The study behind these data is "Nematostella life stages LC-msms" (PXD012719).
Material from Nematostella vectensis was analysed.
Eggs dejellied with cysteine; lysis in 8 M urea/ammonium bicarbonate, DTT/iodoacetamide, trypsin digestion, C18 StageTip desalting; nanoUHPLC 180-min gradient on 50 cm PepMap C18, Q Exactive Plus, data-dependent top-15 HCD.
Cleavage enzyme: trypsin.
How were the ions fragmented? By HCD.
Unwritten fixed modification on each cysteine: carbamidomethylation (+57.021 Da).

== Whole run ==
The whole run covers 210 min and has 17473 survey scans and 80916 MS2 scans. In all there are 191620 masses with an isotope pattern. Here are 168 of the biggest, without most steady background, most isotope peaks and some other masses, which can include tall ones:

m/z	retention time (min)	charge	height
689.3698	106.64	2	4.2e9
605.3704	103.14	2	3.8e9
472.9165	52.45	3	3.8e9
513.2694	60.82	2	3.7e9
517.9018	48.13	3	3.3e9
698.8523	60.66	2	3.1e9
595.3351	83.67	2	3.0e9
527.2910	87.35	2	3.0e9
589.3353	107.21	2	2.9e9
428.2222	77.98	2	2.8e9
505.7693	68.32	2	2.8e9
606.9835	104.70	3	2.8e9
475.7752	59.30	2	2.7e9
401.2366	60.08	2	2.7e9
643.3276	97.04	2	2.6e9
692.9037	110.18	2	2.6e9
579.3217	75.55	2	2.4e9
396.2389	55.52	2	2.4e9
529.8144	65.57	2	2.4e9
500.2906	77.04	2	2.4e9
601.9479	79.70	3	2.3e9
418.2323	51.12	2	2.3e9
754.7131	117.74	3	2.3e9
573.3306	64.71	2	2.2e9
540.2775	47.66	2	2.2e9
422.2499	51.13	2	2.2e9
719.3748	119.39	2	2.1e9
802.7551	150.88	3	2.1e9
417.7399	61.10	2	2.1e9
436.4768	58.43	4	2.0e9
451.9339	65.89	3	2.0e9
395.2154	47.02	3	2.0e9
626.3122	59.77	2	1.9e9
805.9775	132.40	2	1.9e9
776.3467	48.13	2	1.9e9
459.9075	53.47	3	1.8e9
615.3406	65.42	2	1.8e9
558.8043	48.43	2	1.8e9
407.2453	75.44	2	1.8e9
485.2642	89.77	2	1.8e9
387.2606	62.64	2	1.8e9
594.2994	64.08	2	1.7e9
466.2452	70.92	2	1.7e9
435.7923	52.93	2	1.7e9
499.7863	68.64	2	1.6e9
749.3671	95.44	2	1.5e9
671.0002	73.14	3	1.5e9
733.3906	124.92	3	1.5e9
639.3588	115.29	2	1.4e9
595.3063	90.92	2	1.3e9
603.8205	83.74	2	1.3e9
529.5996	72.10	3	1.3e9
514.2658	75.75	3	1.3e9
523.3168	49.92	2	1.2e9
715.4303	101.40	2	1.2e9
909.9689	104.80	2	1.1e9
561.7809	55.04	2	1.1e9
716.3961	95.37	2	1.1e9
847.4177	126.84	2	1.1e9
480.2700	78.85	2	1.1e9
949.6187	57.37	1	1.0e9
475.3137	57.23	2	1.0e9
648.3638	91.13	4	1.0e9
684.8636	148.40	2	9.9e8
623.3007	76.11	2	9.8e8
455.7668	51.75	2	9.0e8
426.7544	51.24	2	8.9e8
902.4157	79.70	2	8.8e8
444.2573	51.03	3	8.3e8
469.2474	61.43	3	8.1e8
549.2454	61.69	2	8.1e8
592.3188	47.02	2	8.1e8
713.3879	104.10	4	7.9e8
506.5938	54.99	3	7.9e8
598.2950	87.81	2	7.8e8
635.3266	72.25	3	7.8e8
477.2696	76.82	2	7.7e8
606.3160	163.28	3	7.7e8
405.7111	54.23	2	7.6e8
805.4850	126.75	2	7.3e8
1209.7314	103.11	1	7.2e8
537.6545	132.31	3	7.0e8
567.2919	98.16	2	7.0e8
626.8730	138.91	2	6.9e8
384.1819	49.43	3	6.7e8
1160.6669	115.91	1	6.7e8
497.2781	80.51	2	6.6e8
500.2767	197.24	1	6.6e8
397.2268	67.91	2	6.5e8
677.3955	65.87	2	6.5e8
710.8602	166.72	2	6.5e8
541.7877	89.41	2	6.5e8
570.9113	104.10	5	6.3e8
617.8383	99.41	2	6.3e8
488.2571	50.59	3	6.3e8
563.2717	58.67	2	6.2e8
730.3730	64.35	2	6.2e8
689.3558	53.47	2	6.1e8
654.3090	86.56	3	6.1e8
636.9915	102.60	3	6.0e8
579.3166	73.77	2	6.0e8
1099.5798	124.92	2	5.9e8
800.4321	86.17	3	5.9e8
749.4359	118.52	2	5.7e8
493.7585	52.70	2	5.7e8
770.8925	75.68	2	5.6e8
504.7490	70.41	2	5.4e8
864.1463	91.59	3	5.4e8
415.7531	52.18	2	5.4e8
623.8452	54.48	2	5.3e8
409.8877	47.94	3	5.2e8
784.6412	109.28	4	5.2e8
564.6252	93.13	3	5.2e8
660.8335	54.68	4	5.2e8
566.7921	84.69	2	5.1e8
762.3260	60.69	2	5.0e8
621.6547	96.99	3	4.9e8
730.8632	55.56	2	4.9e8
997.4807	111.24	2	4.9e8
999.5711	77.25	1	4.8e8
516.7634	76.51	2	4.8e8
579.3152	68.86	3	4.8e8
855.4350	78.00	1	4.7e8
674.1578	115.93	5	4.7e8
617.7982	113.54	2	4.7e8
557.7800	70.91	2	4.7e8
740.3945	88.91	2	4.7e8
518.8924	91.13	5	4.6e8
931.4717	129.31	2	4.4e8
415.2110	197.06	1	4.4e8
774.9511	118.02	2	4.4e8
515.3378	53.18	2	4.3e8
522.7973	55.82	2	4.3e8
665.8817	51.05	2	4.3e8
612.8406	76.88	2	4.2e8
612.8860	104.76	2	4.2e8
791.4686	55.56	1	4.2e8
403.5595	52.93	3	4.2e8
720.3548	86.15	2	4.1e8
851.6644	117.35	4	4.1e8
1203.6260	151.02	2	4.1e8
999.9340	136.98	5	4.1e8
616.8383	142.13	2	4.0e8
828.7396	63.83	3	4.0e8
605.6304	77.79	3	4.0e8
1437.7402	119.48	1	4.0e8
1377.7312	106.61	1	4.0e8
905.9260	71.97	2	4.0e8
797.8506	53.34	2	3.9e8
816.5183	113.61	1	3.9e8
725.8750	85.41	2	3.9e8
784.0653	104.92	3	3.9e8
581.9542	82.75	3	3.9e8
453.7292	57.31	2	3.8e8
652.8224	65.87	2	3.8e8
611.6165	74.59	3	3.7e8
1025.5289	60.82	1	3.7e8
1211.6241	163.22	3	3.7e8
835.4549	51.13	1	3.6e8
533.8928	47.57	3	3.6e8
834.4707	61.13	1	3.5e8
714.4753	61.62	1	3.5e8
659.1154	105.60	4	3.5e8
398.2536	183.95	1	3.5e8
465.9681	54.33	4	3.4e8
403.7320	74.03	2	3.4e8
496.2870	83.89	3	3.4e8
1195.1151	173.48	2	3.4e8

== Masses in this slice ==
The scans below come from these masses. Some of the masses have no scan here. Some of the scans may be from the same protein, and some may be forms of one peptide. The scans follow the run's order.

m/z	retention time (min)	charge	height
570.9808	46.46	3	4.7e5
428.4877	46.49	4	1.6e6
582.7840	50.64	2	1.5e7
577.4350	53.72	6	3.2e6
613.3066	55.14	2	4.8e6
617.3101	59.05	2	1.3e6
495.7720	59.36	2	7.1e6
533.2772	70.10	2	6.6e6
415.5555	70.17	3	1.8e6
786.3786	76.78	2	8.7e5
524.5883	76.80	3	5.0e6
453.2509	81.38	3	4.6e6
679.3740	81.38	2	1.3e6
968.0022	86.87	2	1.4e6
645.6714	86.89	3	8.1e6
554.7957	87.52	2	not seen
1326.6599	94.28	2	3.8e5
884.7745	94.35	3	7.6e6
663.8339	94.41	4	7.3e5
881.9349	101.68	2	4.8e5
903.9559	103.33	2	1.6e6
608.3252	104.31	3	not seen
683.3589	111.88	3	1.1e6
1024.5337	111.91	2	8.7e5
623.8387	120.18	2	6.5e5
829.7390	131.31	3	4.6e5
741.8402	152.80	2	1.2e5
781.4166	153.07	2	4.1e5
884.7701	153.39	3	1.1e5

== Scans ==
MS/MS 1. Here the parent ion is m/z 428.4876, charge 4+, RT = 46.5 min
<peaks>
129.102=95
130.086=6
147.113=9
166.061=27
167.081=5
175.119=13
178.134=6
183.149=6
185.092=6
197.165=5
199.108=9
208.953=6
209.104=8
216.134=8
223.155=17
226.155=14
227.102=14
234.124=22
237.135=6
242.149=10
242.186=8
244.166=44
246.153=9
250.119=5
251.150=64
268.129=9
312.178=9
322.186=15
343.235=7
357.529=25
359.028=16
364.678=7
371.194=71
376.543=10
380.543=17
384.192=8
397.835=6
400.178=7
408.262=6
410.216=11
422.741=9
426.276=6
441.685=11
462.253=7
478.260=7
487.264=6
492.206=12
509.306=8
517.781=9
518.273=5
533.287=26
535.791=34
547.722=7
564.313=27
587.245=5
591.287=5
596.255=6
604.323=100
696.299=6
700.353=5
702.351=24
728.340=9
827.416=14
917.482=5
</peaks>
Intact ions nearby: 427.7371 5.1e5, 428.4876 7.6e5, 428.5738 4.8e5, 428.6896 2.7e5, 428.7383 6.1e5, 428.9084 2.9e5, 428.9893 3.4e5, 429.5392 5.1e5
Putative peptide: KIPSTNPEVQHHVPK - almost certain, 99%
Peak assignments: 129.102 (y(1)-H2O) | 130.086 (y(1)-NH3) | 147.113 (y(1)) | 226.155 (y(2)-H2O) | 242.186 (b(2)) | 244.166 (y(2)) | 312.178 (b(6)-H2O++) | 343.235 (y(3)) | 357.529 (y(9)+++) | 408.262 (b(4)-H2O) | 422.741 (y(7)++) | 426.276 (b(4)) | 478.260 (y(8)-H2O++) | 487.264 (y(8)++) | 509.306 (b(5)-H2O) | 535.791 (y(9)++)

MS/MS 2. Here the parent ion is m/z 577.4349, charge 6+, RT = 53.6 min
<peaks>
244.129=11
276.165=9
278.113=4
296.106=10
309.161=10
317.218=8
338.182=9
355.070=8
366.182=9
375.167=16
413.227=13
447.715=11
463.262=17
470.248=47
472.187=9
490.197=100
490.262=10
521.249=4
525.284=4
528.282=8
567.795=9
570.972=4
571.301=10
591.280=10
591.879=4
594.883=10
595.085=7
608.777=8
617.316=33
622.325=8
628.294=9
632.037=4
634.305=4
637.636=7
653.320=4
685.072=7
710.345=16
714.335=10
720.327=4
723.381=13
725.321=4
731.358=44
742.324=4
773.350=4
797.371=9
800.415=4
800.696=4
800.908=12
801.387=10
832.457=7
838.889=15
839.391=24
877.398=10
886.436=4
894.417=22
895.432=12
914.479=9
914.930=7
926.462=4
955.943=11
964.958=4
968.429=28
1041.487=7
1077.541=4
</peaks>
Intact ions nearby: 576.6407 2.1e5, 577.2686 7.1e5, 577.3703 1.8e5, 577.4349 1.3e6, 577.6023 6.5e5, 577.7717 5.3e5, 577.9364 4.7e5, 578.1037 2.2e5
Putative peptide: DMKDPHPLHSSIAHPHQESDGTFYNFGHTR at M+1 - highly likely, 90%
Peak assignments: 244.129 (internal-KD) | 276.165 (y(2)) | 278.113 (internal-YN) | 309.161 (y(5)++) | 338.182 (internal-LHS) | 366.182 (y(6)++) | 375.167 (b(3)) | 413.227 (y(3)) | 447.715 (y(7)++) | 470.248 (y(4)) | 472.187 (b(4)-H2O) | 490.197 (b(4)) | 521.249 (y(8)++) | 591.280 (y(10)-H2O++) | 617.316 (y(5)) | 714.335 (y(6)-NH3) | 731.358 (y(6)) | 877.398 (y(7)-NH3) | 894.417 (y(7)) | 964.958 (b(17)++) | 1041.487 (y(8))

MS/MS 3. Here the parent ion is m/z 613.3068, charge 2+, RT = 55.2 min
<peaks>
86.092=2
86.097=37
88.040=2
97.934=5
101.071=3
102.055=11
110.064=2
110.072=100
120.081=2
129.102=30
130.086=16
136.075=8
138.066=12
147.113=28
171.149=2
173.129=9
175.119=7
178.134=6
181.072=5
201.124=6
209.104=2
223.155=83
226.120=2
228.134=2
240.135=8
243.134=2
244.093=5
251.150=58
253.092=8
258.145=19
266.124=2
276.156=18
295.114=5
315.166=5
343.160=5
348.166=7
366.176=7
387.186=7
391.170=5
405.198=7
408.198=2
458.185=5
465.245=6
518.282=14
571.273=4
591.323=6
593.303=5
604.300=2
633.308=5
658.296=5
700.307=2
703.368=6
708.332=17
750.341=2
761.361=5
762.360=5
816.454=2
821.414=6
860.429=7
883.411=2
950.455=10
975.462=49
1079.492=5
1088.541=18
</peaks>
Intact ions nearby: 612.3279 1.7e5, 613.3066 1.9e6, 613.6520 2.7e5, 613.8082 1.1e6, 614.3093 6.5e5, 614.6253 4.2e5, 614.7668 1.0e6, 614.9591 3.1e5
Putative peptide: HIDVQDLEEK - almost certain, 99%
Peak assignments: 86.097 (L/I immonium) | 88.040 (D immonium) | 101.071 (Q immonium) | 102.055 (E immonium) | 110.072 (H immonium) | 129.102 (y(1)-H2O) | 130.086 (y(1)-NH3) | 147.113 (y(1)) | 223.155 (a(2)) | 228.134 (internal-VQ) | 243.134 (internal-LE) | 244.093 (internal-QD) | 251.150 (b(2)) | 258.145 (y(2)-H2O) | 276.156 (y(2)) | 343.160 (internal-DVQ) | 348.166 (b(3)-H2O) | 366.176 (b(3)) | 387.186 (y(3)-H2O) | 405.198 (y(3)) | 458.185 (internal-DVQD) | 465.245 (b(4)) | 518.282 (y(4)) | 593.303 (b(5)) | 604.300 (p-H2O++) | 633.308 (y(5)) | 708.332 (b(6)) | 761.361 (y(6)) | 821.414 (b(7)) | 860.429 (y(7)) | 950.455 (b(8)) | 975.462 (y(8)) | 1079.492 (b(9)) | 1088.541 (y(9))

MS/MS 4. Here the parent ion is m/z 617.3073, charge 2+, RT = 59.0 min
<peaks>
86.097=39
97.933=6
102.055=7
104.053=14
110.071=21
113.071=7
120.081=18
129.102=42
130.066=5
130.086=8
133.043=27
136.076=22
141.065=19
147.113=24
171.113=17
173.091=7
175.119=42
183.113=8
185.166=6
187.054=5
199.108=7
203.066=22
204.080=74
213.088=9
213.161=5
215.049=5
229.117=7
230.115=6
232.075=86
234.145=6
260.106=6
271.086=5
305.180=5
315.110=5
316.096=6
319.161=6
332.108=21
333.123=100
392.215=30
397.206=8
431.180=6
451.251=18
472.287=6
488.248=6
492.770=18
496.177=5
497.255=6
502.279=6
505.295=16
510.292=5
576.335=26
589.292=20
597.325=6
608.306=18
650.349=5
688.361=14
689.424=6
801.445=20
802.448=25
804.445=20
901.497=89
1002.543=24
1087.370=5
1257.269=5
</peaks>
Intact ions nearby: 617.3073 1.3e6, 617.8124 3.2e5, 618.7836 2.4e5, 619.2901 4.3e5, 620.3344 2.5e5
Putative peptide: CATPDIAISASK - highly likely, 90%
Peak assignments: 86.097 (L/I immonium) | 129.102 (y(1)-H2O) | 130.086 (y(1)-NH3) | 133.043 (a(1)) | 147.113 (y(1)) | 171.113 (internal-TP-CO) | 173.091 (internal-AT) | 199.108 (internal-TP) | 204.080 (a(2)) | 213.088 (internal-PD) | 229.117 (internal-DI) | 232.075 (b(2)) | 234.145 (y(2)) | 305.180 (y(3)) | 315.110 (b(3)-H2O) | 333.123 (b(3)) | 392.215 (y(4)) | 397.206 (internal-PDIA) | 451.251 (y(9)++) | 492.770 (y(10)-H2O++) | 505.295 (y(5)) | 510.292 (internal-PDIAI) | 576.335 (y(6)) | 597.325 (internal-PDIAIS) | 608.306 (p-H2O++) | 689.424 (y(7)) | 804.445 (y(8)) | 901.497 (y(9)) | 1002.543 (y(10))

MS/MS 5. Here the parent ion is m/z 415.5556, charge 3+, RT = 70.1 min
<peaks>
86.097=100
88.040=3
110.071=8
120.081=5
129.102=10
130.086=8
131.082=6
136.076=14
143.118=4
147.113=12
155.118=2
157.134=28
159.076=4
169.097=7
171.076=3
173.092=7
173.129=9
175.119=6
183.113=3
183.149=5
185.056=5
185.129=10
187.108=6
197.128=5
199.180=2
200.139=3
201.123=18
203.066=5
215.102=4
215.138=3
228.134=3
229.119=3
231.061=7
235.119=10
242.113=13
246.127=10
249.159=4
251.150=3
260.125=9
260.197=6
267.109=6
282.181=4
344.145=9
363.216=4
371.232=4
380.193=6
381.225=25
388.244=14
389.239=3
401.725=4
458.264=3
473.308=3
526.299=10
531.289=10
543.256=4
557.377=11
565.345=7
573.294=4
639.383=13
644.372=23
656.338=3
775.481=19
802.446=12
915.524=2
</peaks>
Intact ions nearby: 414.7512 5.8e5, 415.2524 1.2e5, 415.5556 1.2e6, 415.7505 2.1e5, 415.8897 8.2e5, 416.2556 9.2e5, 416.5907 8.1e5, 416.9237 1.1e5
Putative peptide: VDDLYLHELK - almost certain, 99%
Peak assignments: 86.097 (L/I immonium) | 88.040 (D immonium) | 110.071 (H immonium) | 129.102 (y(1)-H2O) | 130.086 (y(1)-NH3) | 136.076 (Y immonium) | 147.113 (y(1)) | 187.108 (a(2)) | 215.102 (b(2)) | 260.197 (y(2)) | 344.145 (internal-DDL) | 371.232 (y(3)-H2O) | 380.193 (internal-LHE) | 389.239 (y(3)) | 401.725 (y(6)++) | 458.264 (y(7)++) | 526.299 (y(4)) | 543.256 (internal-YLHE) | 573.294 (y(9)++) | 639.383 (y(5)) | 802.446 (y(6)) | 915.524 (y(7))

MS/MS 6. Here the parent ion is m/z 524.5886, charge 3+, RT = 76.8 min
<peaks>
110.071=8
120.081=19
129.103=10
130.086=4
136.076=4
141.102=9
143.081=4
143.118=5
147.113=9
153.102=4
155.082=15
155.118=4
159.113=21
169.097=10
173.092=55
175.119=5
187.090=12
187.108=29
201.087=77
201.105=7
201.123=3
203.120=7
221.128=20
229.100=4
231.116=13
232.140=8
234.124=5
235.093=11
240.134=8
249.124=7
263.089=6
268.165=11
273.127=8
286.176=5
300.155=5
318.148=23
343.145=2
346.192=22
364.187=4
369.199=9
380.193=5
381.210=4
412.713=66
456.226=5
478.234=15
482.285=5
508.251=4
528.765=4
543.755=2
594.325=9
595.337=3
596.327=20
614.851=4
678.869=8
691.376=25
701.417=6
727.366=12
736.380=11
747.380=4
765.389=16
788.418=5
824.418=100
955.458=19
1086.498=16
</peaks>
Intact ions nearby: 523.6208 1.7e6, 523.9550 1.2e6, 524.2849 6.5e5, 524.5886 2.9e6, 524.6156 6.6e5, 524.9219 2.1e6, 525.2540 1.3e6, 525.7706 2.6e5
Putative peptide: AEVSVMMPMNIHGR - almost certain, 99%
Peak assignments: 110.071 (H immonium) | 159.113 (internal-VS-CO) | 169.097 (internal-VS-H2O) | 173.092 (a(2)) | 175.119 (y(1)) | 187.108 (internal-VS) | 201.087 (b(2)) | 201.105 (internal-MP-CO) | 203.120 (internal-VM-CO) | 229.100 (internal-MP) | 231.116 (internal-VM) | 232.140 (y(2)) | 235.093 (internal-MM-CO) | 263.089 (internal-MM) | 268.165 (internal-VSV-H2O) | 286.176 (internal-VSV) | 300.155 (b(3)) | 318.148 (internal-SVM) | 343.145 (internal-PMN) | 364.187 (y(6)++) | 369.199 (y(3)) | 412.713 (y(7)++) | 456.226 (internal-PMNI) | 478.234 (y(8)++) | 482.285 (y(4)) | 543.755 (y(9)++) | 596.327 (y(5)) | 727.366 (y(6)) | 824.418 (y(7)) | 955.458 (y(8)) | 1086.498 (y(9))
Apparently also in the isolation window: ELHQSLGIPAAASFK (3+), giving 147.113 (y(1)) | 380.193 (b(3)) | 381.210 (y(3)) | 508.251 (b(4)) | 594.325 (y(6)) | 691.376 (y(7)) | 765.389 (b(7))

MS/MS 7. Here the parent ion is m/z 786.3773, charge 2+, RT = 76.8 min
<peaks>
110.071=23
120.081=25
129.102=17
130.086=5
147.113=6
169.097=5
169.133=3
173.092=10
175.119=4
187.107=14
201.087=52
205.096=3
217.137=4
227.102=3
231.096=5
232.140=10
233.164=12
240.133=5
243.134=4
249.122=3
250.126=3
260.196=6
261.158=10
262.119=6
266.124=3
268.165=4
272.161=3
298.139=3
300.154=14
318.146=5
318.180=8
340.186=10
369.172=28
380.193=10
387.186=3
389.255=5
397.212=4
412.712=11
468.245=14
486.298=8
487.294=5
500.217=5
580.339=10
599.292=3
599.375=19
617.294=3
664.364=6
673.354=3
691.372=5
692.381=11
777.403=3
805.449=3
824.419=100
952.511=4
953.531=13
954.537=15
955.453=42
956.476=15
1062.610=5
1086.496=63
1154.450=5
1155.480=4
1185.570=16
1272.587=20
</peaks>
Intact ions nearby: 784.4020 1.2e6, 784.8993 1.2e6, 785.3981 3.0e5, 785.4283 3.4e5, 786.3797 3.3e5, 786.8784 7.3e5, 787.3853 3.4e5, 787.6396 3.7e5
The same neutral mass as scan 6, at another charge and at about the same time. Shared peaks include that scan's b(2), b(3), y(1), y(2), y(7), y(7)++, y(8) and y(9).
Putative peptide: AEVSVMMPMNIHGR - almost certain, 99%
Peak assignments: 110.071 (H immonium) | 169.097 (internal-VS-H2O) | 173.092 (a(2)) | 175.119 (y(1)) | 187.107 (internal-VS) | 201.087 (b(2)) | 232.140 (y(2)) | 272.161 (a(3)) | 300.154 (b(3)) | 318.146 (internal-SVM) | 369.172 (b(4)-H2O) | 387.186 (b(4)) | 412.712 (y(7)++) | 468.245 (b(5)-H2O) | 599.292 (b(6)-H2O) | 617.294 (b(6)) | 824.419 (y(7)) | 955.453 (y(8)) | 1086.496 (y(9)) | 1185.570 (y(10)) | 1272.587 (y(11))

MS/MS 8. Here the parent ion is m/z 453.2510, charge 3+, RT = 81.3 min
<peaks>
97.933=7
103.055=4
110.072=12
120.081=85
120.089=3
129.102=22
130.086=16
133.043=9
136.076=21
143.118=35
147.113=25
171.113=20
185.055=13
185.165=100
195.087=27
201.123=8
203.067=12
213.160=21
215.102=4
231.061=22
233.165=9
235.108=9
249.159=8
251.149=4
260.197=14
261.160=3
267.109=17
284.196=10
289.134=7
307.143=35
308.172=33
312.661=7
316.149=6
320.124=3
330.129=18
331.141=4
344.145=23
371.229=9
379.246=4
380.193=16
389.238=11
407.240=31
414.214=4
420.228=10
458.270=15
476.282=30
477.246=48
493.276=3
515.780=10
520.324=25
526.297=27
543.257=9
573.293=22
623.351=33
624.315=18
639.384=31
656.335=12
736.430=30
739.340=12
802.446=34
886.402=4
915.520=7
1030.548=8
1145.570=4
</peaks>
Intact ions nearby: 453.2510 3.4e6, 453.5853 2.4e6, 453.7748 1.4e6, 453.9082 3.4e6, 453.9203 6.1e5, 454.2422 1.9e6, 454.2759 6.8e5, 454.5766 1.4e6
Against scan 5, the neutral mass is about 113.09 Da heavier. The peaks in common include that scan's y(2), y(3), y(4), y(5), y(6), y(7), y(7)++ and y(9)++.
Putative peptide: LVDDLYLHELK - almost certain, 99%
Peak assignments: 110.072 (H immonium) | 129.102 (y(1)-H2O) | 130.086 (y(1)-NH3) | 136.076 (Y immonium) | 147.113 (y(1)) | 185.165 (a(2)) | 213.160 (b(2)) | 260.197 (y(2)) | 330.129 (internal-VDD) | 344.145 (internal-DDL) | 371.229 (y(3)-H2O) | 380.193 (internal-LHE) | 389.238 (y(3)) | 414.214 (internal-YLH) | 458.270 (y(7)++) | 493.276 (internal-LHEL) | 515.780 (y(8)++) | 526.297 (y(4)) | 543.257 (internal-YLHE) | 573.293 (y(9)++) | 639.384 (y(5)) | 802.446 (y(6)) | 915.520 (y(7)) | 1030.548 (y(8)) | 1145.570 (y(9))
Apparently also in the isolation window: GHIVLTDFGLCK (3+), giving 195.087 (b(2)) | 307.143 (y(2)) | 308.172 (b(3)) | 407.240 (b(4)) | 420.228 (y(3)) | 477.246 (y(4)) | 520.324 (b(5)) | 624.315 (y(5)) | 739.340 (y(6))

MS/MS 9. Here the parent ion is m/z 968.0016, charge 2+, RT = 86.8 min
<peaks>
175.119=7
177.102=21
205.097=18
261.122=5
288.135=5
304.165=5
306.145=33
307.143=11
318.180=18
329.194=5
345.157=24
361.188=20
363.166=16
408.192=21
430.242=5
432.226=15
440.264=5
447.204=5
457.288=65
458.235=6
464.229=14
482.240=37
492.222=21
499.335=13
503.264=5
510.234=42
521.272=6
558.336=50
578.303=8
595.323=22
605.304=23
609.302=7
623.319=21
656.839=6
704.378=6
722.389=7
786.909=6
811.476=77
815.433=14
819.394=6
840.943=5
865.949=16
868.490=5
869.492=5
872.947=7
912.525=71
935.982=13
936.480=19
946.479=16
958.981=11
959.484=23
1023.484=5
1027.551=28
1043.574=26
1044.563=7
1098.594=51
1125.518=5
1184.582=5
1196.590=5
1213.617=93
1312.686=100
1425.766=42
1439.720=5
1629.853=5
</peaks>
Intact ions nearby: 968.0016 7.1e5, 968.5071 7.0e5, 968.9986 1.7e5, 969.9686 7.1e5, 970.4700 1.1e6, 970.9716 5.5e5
Putative peptide: GFTGFIVDADTPGVTPGRK - almost certain, 99%
Peak assignments: 177.102 (a(2)) | 205.097 (b(2)) | 288.135 (b(3)-H2O) | 306.145 (b(3)) | 318.180 (internal-GFI) | 345.157 (b(4)-H2O) | 363.166 (b(4)) | 440.264 (y(4)-NH3) | 457.288 (y(4)) | 482.240 (a(5)) | 492.222 (b(5)-H2O) | 510.234 (b(5)) | 558.336 (y(5)) | 595.323 (a(6)) | 605.304 (b(6)-H2O) | 623.319 (b(6)) | 656.839 (y(13)++) | 704.378 (b(7)-H2O) | 722.389 (b(7)) | 811.476 (y(8)) | 815.433 (y(16)++) | 819.394 (b(8)-H2O) | 865.949 (y(17)++) | 912.525 (y(9)) | 959.484 (p-NH3++) | 1023.484 (b(10)) | 1027.551 (y(10)) | 1098.594 (y(11)) | 1196.590 (y(12)-NH3) | 1213.617 (y(12)) | 1312.686 (y(13)) | 1425.766 (y(14)) | 1629.853 (y(16))

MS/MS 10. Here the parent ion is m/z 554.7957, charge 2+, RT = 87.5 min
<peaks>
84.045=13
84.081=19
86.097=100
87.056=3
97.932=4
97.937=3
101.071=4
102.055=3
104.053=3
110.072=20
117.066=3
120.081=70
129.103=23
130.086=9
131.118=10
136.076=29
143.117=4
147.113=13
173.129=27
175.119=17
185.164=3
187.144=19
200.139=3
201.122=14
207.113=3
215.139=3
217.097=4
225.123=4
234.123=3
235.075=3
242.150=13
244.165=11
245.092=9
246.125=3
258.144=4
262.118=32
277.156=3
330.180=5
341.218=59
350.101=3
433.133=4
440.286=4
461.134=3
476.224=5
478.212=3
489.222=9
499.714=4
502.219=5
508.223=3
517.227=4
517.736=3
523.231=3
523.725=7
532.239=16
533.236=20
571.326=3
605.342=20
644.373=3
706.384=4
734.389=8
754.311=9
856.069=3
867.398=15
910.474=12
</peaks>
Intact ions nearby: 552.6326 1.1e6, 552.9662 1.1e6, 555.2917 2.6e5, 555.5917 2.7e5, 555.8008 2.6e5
Putative peptide: FNIYMVPPK - almost certain, 99%
Peak assignments: 84.081 (K-NH3 immonium) | 86.097 (L/I immonium) | 87.056 (N immonium) | 104.053 (M immonium) | 120.081 (F immonium) | 129.103 (y(1)-H2O) | 130.086 (y(1)-NH3) | 136.076 (Y immonium) | 147.113 (y(1)) | 234.123 (a(2)) | 244.165 (y(2)) | 245.092 (b(2)-NH3) | 262.118 (b(2)) | 277.156 (internal-IY) | 341.218 (y(3)) | 440.286 (y(4)) | 571.326 (y(5)) | 734.389 (y(6))

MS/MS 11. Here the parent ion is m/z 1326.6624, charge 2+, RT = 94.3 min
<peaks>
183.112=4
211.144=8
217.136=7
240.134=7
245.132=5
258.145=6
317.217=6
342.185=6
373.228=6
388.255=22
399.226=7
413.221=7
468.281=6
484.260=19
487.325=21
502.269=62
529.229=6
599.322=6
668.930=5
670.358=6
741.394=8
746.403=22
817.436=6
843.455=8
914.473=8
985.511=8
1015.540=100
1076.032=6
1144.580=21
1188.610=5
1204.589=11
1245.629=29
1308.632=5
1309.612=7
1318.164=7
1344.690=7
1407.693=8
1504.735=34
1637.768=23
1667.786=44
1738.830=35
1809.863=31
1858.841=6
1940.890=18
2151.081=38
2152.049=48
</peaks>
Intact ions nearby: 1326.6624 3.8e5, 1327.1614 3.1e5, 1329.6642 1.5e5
Putative peptide: MIKEPIMAAYCVTEPTAGSDVAGIK - almost certain, 99%
Peak assignments: 211.144 (internal-PI) | 217.136 (a(2)) | 240.134 (internal-KE-H2O) | 245.132 (b(2)) | 258.145 (internal-KE) | 317.217 (y(3)) | 342.185 (internal-PIM) | 373.228 (b(3)) | 388.255 (y(4)) | 413.221 (internal-PIMA) | 468.281 (internal-IKEP) | 484.260 (b(4)-H2O) | 487.325 (y(5)) | 502.269 (b(4)) | 599.322 (b(5)) | 746.403 (y(8)) | 817.436 (y(9)) | 843.455 (b(7)) | 914.473 (b(8)) | 985.511 (b(9)) | 1015.540 (y(11)) | 1076.032 (y(21)++) | 1144.580 (y(12)) | 1204.589 (y(23)++) | 1245.629 (y(13)) | 1308.632 (b(11)) | 1318.164 (p-NH3++) | 1344.690 (y(14)) | 1407.693 (b(12)) | 1504.735 (y(15)) | 1637.768 (b(14)) | 1667.786 (y(16)) | 1738.830 (y(17)) | 1809.863 (y(18)) | 1940.890 (y(19)) | 2151.081 (y(21))

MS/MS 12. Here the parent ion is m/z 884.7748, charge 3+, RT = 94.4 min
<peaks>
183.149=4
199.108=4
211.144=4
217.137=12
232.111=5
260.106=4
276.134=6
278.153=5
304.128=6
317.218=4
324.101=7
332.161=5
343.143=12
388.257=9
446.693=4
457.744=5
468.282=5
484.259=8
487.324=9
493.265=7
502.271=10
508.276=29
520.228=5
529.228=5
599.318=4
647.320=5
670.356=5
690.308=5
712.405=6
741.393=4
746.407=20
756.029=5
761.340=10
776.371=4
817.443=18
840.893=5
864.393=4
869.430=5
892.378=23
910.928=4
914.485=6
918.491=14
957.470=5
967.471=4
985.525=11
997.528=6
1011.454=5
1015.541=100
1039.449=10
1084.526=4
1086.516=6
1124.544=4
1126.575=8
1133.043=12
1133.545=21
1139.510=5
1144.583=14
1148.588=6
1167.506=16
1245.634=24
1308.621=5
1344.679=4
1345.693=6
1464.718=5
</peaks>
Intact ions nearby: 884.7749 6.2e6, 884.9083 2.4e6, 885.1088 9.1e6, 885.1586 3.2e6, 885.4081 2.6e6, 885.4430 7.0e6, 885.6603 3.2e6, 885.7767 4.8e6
The same neutral mass as scan 11, in a different charge state and at about the same time. The peaks in common include that scan's y(3), y(4), y(5), y(8), y(9), y(11), y(12) and y(13).
Putative peptide: MIKEPIMAAYCVTEPTAGSDVAGIK - almost certain, 99%
Peak assignments: 183.149 (internal-PI-CO) | 199.108 (internal-PT) | 211.144 (internal-PI) | 217.137 (a(2)) | 232.111 (internal-CV-CO) | 260.106 (internal-CV) | 317.218 (y(3)) | 324.101 (internal-YC) | 388.257 (y(4)) | 457.744 (b(8)++) | 468.282 (internal-IKEP) | 484.259 (b(4)-H2O) | 487.324 (y(5)) | 493.265 (b(9)++) | 502.271 (b(4)) | 508.276 (y(11)++) | 529.228 (internal-PTAGSD) | 599.318 (b(5)) | 647.320 (internal-PIMAAY) | 712.405 (b(6)) | 746.407 (y(8)) | 817.443 (y(9)) | 914.485 (b(8)) | 918.491 (y(10)) | 985.525 (b(9)) | 997.528 (y(11)-H2O) | 1015.541 (y(11)) | 1126.575 (y(12)-H2O) | 1133.043 (b(21)++) | 1133.545 (b(21)++ iso1) | 1144.583 (y(12)) | 1148.588 (b(10)) | 1245.634 (y(13)) | 1308.621 (b(11))

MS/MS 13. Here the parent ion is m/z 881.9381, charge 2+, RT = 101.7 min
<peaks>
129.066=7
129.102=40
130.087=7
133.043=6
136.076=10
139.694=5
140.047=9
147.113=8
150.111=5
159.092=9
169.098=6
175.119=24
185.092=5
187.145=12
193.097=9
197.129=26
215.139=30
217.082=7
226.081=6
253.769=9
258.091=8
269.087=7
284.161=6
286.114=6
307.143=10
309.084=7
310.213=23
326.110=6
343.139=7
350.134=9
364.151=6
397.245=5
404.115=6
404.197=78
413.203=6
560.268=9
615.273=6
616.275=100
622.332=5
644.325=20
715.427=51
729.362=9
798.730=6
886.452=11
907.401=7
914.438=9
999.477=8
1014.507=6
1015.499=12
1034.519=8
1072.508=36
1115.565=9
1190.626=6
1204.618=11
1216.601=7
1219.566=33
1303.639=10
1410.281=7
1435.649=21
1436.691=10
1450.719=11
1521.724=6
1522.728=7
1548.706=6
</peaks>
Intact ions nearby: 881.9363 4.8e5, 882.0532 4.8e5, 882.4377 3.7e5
Putative peptide: ITLSEFGTNALPDPCK - almost certain, 99%
Peak assignments: 129.102 (y(1)-H2O) | 130.087 (y(1)-NH3) | 133.043 (C(cam) immonium) | 147.113 (y(1)) | 187.145 (a(2)) | 197.129 (b(2)-H2O) | 215.139 (b(2)) | 217.082 (internal-SE) | 258.091 (internal-PC) | 307.143 (y(2)) | 310.213 (b(3)-H2O) | 364.151 (internal-SEF) | 397.245 (b(4)-H2O) | 404.197 (y(3)) | 616.275 (y(5)) | 729.362 (y(6)) | 914.438 (y(8)) | 1015.499 (y(9)) | 1034.519 (b(10)) | 1072.508 (y(10)) | 1219.566 (y(11)) | 1435.649 (y(13))

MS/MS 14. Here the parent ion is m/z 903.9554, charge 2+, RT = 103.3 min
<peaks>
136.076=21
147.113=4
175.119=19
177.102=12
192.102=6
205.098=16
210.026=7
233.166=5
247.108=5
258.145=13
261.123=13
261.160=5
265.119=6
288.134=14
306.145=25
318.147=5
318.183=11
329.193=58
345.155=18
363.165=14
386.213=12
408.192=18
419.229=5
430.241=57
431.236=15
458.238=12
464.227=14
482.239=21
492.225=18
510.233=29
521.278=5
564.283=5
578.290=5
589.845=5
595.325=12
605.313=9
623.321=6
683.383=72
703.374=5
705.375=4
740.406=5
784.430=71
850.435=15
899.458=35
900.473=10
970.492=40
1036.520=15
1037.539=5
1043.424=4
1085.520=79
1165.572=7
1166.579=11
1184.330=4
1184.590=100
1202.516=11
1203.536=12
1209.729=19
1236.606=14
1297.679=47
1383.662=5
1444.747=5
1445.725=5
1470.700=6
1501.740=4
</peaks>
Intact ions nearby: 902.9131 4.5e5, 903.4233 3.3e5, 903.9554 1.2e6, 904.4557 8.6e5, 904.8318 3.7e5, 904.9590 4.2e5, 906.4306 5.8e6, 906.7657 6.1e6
Against scan 9, this peptide measures about 128.09 Da lighter. The peaks in common include that scan's b(2), b(3), b(4), b(5) and b(6). Shifted by that mass: scan 9's y(4) to 329.193 (y(3) here), y(5) to 430.241 (y(4) here), y(8) to 683.383 (y(7) here), y(9) to 784.430 (y(8) here), y(10) to 899.458 (y(9) here).
Putative peptide: GFTGFIVDADTPGVTPGR - almost certain, 99%
Peak assignments: 175.119 (y(1)) | 177.102 (a(2)) | 205.098 (b(2)) | 233.166 (internal-FI-CO) | 258.145 (internal-GVT) | 261.160 (internal-FI) | 288.134 (b(3)-H2O) | 306.145 (b(3)) | 318.183 (internal-GFI) | 329.193 (y(3)) | 345.155 (b(4)-H2O) | 363.165 (b(4)) | 419.229 (internal-TGFI) | 430.241 (y(4)) | 482.239 (a(5)) | 492.225 (b(5)-H2O) | 510.233 (b(5)) | 595.325 (a(6)) | 605.313 (b(6)-H2O) | 623.321 (b(6)) | 683.383 (y(7)) | 784.430 (y(8)) | 899.458 (y(9)) | 970.492 (y(10)) | 1085.520 (y(11)) | 1166.579 (y(12)-H2O) | 1184.590 (y(12)) | 1297.679 (y(13)) | 1444.747 (y(14))

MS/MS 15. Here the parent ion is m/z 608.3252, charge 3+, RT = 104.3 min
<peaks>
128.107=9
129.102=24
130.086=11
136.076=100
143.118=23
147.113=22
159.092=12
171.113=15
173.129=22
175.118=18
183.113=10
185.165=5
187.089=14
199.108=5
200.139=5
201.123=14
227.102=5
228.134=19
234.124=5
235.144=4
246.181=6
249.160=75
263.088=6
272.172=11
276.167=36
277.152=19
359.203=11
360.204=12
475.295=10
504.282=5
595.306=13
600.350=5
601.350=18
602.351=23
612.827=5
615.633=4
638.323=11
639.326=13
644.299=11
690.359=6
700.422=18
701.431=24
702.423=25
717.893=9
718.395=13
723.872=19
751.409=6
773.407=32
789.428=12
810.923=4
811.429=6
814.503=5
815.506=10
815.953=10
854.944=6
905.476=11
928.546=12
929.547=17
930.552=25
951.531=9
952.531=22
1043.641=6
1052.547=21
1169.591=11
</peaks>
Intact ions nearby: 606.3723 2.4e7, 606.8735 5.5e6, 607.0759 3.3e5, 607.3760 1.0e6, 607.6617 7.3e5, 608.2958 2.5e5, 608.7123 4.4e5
Putative peptide: LYVGSLHFNITEAMVK at M+1 - almost certain, 99%
Peak assignments: 129.102 (y(1)-H2O) | 130.086 (y(1)-NH3) | 136.076 (Y immonium) | 147.113 (y(1)) | 246.181 (y(2)) | 249.160 (a(2)) | 277.152 (b(2)) | 595.306 (y(10)++) | 723.872 (y(13)++) | 773.407 (y(14)++) | 854.944 (y(15)++) | 905.476 (y(8)) | 1052.547 (y(9))

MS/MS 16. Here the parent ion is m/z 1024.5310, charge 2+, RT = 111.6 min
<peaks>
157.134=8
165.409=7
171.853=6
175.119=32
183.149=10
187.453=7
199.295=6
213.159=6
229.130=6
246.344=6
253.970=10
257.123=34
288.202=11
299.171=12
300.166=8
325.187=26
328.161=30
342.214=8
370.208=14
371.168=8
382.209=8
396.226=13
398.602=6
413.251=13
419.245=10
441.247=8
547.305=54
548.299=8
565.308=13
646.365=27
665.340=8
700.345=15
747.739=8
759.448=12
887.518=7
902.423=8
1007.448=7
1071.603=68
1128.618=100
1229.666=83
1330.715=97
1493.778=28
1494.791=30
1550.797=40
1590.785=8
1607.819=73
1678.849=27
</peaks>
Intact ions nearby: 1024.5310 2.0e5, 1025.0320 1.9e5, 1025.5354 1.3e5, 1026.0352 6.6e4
Putative peptide: ALGGAAGGYTTGPSQLVQMLR - almost certain, 99%
Peak assignments: 157.134 (a(2)) | 175.119 (y(1)) | 213.159 (internal-LV) | 257.123 (internal-GGAA) | 288.202 (y(2)) | 299.171 (b(4)) | 342.214 (a(5)) | 370.208 (b(5)) | 413.251 (a(6)) | 419.245 (y(3)) | 441.247 (b(6)) | 547.305 (y(4)) | 646.365 (y(5)) | 700.345 (b(9)-H2O) | 759.448 (y(6)) | 887.518 (y(7)) | 902.423 (b(11)-H2O) | 1071.603 (y(9)) | 1128.618 (y(10)) | 1229.666 (y(11)) | 1330.715 (y(12)) | 1493.778 (y(13)) | 1494.791 (y(13) iso1) | 1550.797 (y(14)) | 1590.785 (y(15)-NH3) | 1607.819 (y(15)) | 1678.849 (y(16))

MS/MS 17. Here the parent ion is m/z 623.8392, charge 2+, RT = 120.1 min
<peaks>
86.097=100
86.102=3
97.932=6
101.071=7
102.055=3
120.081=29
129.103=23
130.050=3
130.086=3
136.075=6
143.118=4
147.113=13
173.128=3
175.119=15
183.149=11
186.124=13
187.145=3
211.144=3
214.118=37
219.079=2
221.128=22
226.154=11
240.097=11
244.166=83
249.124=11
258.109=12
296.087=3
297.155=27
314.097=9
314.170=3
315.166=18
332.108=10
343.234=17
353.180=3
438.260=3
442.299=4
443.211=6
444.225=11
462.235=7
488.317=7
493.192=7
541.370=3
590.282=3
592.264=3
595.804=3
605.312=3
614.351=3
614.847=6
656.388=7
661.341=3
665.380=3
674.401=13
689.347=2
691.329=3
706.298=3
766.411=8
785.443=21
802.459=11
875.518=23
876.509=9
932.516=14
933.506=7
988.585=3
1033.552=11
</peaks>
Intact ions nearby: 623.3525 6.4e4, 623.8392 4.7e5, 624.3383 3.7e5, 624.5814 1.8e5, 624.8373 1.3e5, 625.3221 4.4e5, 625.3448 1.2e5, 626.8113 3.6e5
Putative peptide: [+43.0058]-GITFEDVVVPK - highly likely, 85%; else none of these - less likely, 15%
Peak assignments: 86.097 (L/I immonium) | 102.055 (E immonium) | 120.081 (F immonium) | 129.103 (y(1)-H2O) | 130.086 (y(1)-NH3) | 147.113 (y(1)) | 186.124 (a(2)) | 214.118 (b(2)) | 221.128 (internal-TF-CO) | 226.154 (y(2)-H2O) | 244.166 (y(2)) | 249.124 (internal-TF) | 297.155 (b(3)-H2O) | 314.170 (internal-DVV) | 315.166 (b(3)) | 343.234 (y(3)) | 442.299 (y(4)) | 443.211 (internal-EDVV) | 444.225 (b(4)-H2O) | 462.235 (b(4)) | 493.192 (internal-TFED) | 541.370 (y(5)) | 656.388 (y(6)) | 706.298 (b(6)) | 785.443 (y(7)) | 932.516 (y(8)) | 1033.552 (y(9))

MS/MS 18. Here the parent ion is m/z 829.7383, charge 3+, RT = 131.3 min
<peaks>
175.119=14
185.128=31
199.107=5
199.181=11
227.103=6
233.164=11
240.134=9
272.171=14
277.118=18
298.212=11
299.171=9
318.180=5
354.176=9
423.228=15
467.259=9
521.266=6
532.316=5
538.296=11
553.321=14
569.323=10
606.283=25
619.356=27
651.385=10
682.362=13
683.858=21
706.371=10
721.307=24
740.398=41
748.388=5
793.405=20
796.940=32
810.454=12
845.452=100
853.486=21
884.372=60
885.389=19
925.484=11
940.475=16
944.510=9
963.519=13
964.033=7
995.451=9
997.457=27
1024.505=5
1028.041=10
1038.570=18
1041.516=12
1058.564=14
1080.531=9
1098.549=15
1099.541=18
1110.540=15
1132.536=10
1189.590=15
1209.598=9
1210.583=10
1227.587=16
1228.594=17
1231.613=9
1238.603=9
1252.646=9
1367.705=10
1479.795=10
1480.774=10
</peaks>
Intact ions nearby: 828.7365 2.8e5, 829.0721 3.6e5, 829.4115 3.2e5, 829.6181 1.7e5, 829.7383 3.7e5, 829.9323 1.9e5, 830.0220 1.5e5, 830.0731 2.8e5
Putative peptide: AVFEPFGTVDSVQLIYDSETNR - highly likely, 90%
Peak assignments: 175.119 (y(1)) | 318.180 (b(3)) | 606.283 (y(5)) | 721.307 (y(6)) | 884.372 (y(7)) | 997.457 (y(8)) | 1110.540 (y(9)) | 1132.536 (b(11)-H2O) | 1238.603 (y(10))

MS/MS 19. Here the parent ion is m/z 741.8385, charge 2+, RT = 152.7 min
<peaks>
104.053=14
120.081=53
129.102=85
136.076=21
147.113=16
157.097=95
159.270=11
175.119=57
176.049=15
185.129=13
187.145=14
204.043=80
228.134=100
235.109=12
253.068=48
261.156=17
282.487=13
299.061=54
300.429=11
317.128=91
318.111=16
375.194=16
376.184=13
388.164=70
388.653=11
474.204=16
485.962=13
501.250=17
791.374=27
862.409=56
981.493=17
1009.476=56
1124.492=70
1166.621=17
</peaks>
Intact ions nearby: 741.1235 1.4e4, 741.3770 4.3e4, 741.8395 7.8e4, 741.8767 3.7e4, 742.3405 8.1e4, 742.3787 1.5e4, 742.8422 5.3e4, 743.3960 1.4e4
Putative peptide: [+43.0058]-LAMDFANEMLER - highly likely, 85%; else none of these - less likely, 15%
Peak assignments: 104.053 (M immonium) | 120.081 (F immonium) | 129.102 (a(1)) | 157.097 (b(1)) | 175.119 (y(1)) | 228.134 (b(2)) | 318.111 (internal-AMD) | 474.204 (b(4)) | 791.374 (y(6)) | 862.409 (y(7)) | 1009.476 (y(8))

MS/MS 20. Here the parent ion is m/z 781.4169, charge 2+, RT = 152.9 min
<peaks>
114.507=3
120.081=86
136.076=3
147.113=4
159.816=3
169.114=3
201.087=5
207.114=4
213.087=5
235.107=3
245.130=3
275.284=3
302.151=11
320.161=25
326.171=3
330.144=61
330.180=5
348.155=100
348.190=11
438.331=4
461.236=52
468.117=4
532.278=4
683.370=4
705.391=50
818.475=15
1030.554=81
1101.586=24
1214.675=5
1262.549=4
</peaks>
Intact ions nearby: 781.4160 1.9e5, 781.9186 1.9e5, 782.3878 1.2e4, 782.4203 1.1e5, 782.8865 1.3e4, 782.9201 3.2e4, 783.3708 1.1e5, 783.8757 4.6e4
Putative peptide: FIAEAEWNLEVIK - highly likely, 90%
Peak assignments: 120.081 (F immonium) | 147.113 (y(1)) | 201.087 (internal-AE) | 461.236 (b(4)) | 532.278 (b(5)) | 1030.554 (y(8)) | 1101.586 (y(9))

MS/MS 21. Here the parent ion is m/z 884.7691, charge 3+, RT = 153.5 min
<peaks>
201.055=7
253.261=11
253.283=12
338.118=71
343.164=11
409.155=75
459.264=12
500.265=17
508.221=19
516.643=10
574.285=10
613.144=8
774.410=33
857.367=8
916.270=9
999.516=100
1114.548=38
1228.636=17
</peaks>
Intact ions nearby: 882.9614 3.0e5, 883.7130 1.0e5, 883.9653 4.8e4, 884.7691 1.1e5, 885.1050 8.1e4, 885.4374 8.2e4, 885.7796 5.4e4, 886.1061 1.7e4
Putative peptide: [+43.0058]-MYAVTETPFLTQIDPQSLDVQGR - about even, 40%; else none of these - about even, 60%
Peak assignments: 338.118 (b(2)) | 409.155 (b(3)) | 459.264 (y(4)) | 500.265 (y(9)++) | 508.221 (b(4)) | 574.285 (y(5)) | 774.410 (y(7)) | 999.516 (y(9)) | 1114.548 (y(10))

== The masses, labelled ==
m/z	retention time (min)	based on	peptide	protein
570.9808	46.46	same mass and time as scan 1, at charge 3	KIPSTNPEVQHHVPK	Uncharacterized protein (A7T5C2)
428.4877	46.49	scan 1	KIPSTNPEVQHHVPK	Uncharacterized protein (A7T5C2)
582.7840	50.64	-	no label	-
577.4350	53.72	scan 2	DMKDPHPLHSSIAHPHQESDGTFYNFGHTR at M+1	Uncharacterized protein (A7T5C2)
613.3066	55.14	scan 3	HIDVQDLEEK	Aminotransferase class I/classII large domain-containing protein (A7SCT4)
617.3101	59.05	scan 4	CATPDIAISASK	RRM domain-containing protein (A7SQW0)
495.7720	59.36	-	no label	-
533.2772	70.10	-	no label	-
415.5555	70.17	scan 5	VDDLYLHELK	Uncharacterized protein (A7T5C2)
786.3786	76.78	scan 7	AEVSVMMPMNIHGR	Uncharacterized protein (A7T5C2)
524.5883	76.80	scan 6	AEVSVMMPMNIHGR	Uncharacterized protein (A7T5C2)
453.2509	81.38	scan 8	LVDDLYLHELK	Uncharacterized protein (A7T5C2)
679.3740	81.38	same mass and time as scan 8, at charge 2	LVDDLYLHELK	Uncharacterized protein (A7T5C2)
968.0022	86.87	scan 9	GFTGFIVDADTPGVTPGRK	Medium-chain specific acyl-CoA dehydrogenase, mitochondrial (A7SNP7)
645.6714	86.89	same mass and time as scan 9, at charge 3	GFTGFIVDADTPGVTPGRK	Medium-chain specific acyl-CoA dehydrogenase, mitochondrial (A7SNP7)
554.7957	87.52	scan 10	FNIYMVPPK	Uncharacterized protein (A7T5C2)
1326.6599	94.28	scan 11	MIKEPIMAAYCVTEPTAGSDVAGIK	Medium-chain specific acyl-CoA dehydrogenase, mitochondrial (A7SNP7)
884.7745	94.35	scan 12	MIKEPIMAAYCVTEPTAGSDVAGIK	Medium-chain specific acyl-CoA dehydrogenase, mitochondrial (A7SNP7)
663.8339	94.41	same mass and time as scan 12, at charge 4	MIKEPIMAAYCVTEPTAGSDVAGIK	Medium-chain specific acyl-CoA dehydrogenase, mitochondrial (A7SNP7)
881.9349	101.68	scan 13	ITLSEFGTNALPDPCK	Uncharacterized protein (A7T5C2)
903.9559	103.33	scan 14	GFTGFIVDADTPGVTPGR	Medium-chain specific acyl-CoA dehydrogenase, mitochondrial (A7SNP7)
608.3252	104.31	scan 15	LYVGSLHFNITEAMVK at M+1	RRM domain-containing protein (A7SQW0)
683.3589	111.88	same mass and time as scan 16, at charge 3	ALGGAAGGYTTGPSQLVQMLR	Aminotransferase class I/classII large domain-containing protein (A7SCT4)
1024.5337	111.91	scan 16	ALGGAAGGYTTGPSQLVQMLR	Aminotransferase class I/classII large domain-containing protein (A7SCT4)
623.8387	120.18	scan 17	[+43.0058]-GITFEDVVVPK	Medium-chain specific acyl-CoA dehydrogenase, mitochondrial (A7SNP7)
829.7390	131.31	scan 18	AVFEPFGTVDSVQLIYDSETNR	RRM domain-containing protein (A7SQW0)
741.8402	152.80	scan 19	[+43.0058]-LAMDFANEMLER	Aminotransferase class I/classII large domain-containing protein (A7SCT4)
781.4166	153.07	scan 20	FIAEAEWNLEVIK	Uncharacterized protein (A7S3W0)
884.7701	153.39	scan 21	[+43.0058]-MYAVTETPFLTQIDPQSLDVQGR (only a guess)	Uncharacterized protein (A7T5C2), if the peptide is right

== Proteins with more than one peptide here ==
- Scans 1, 2, 5, 6, 7, 8, 10 and 13: 7 peptides of Uncharacterized protein (NEMVEDRAFT_v1g222532, A7T5C2). These scans cover residues 92-107, 166-195, 201-209, 331-341, 370-384 and 491-504 of its 509 residues. Scan 21 may belong here too.
- Scans 3, 16 and 19: 3 peptides of Aminotransferase class I/classII large domain-containing protein (NEMVEDRAFT_v1g113623, A7SCT4). These scans cover residues 169-178, 257-277 and 351-362 of its 412 residues.
- Scans 4, 15 and 18: 3 peptides of RRM domain-containing protein (NEMVEDRAFT_v1g216000, A7SQW0). These scans cover residues 217-254 and 416-427 of its 468 residues.
- Scans 9, 11, 12, 14 and 17: 4 peptides of Medium-chain specific acyl-CoA dehydrogenase, mitochondrial (NEMVEDRAFT_v1g125111, A7SNP7). These scans cover residues 118-142, 185-203 and 216-226 of its 392 residues.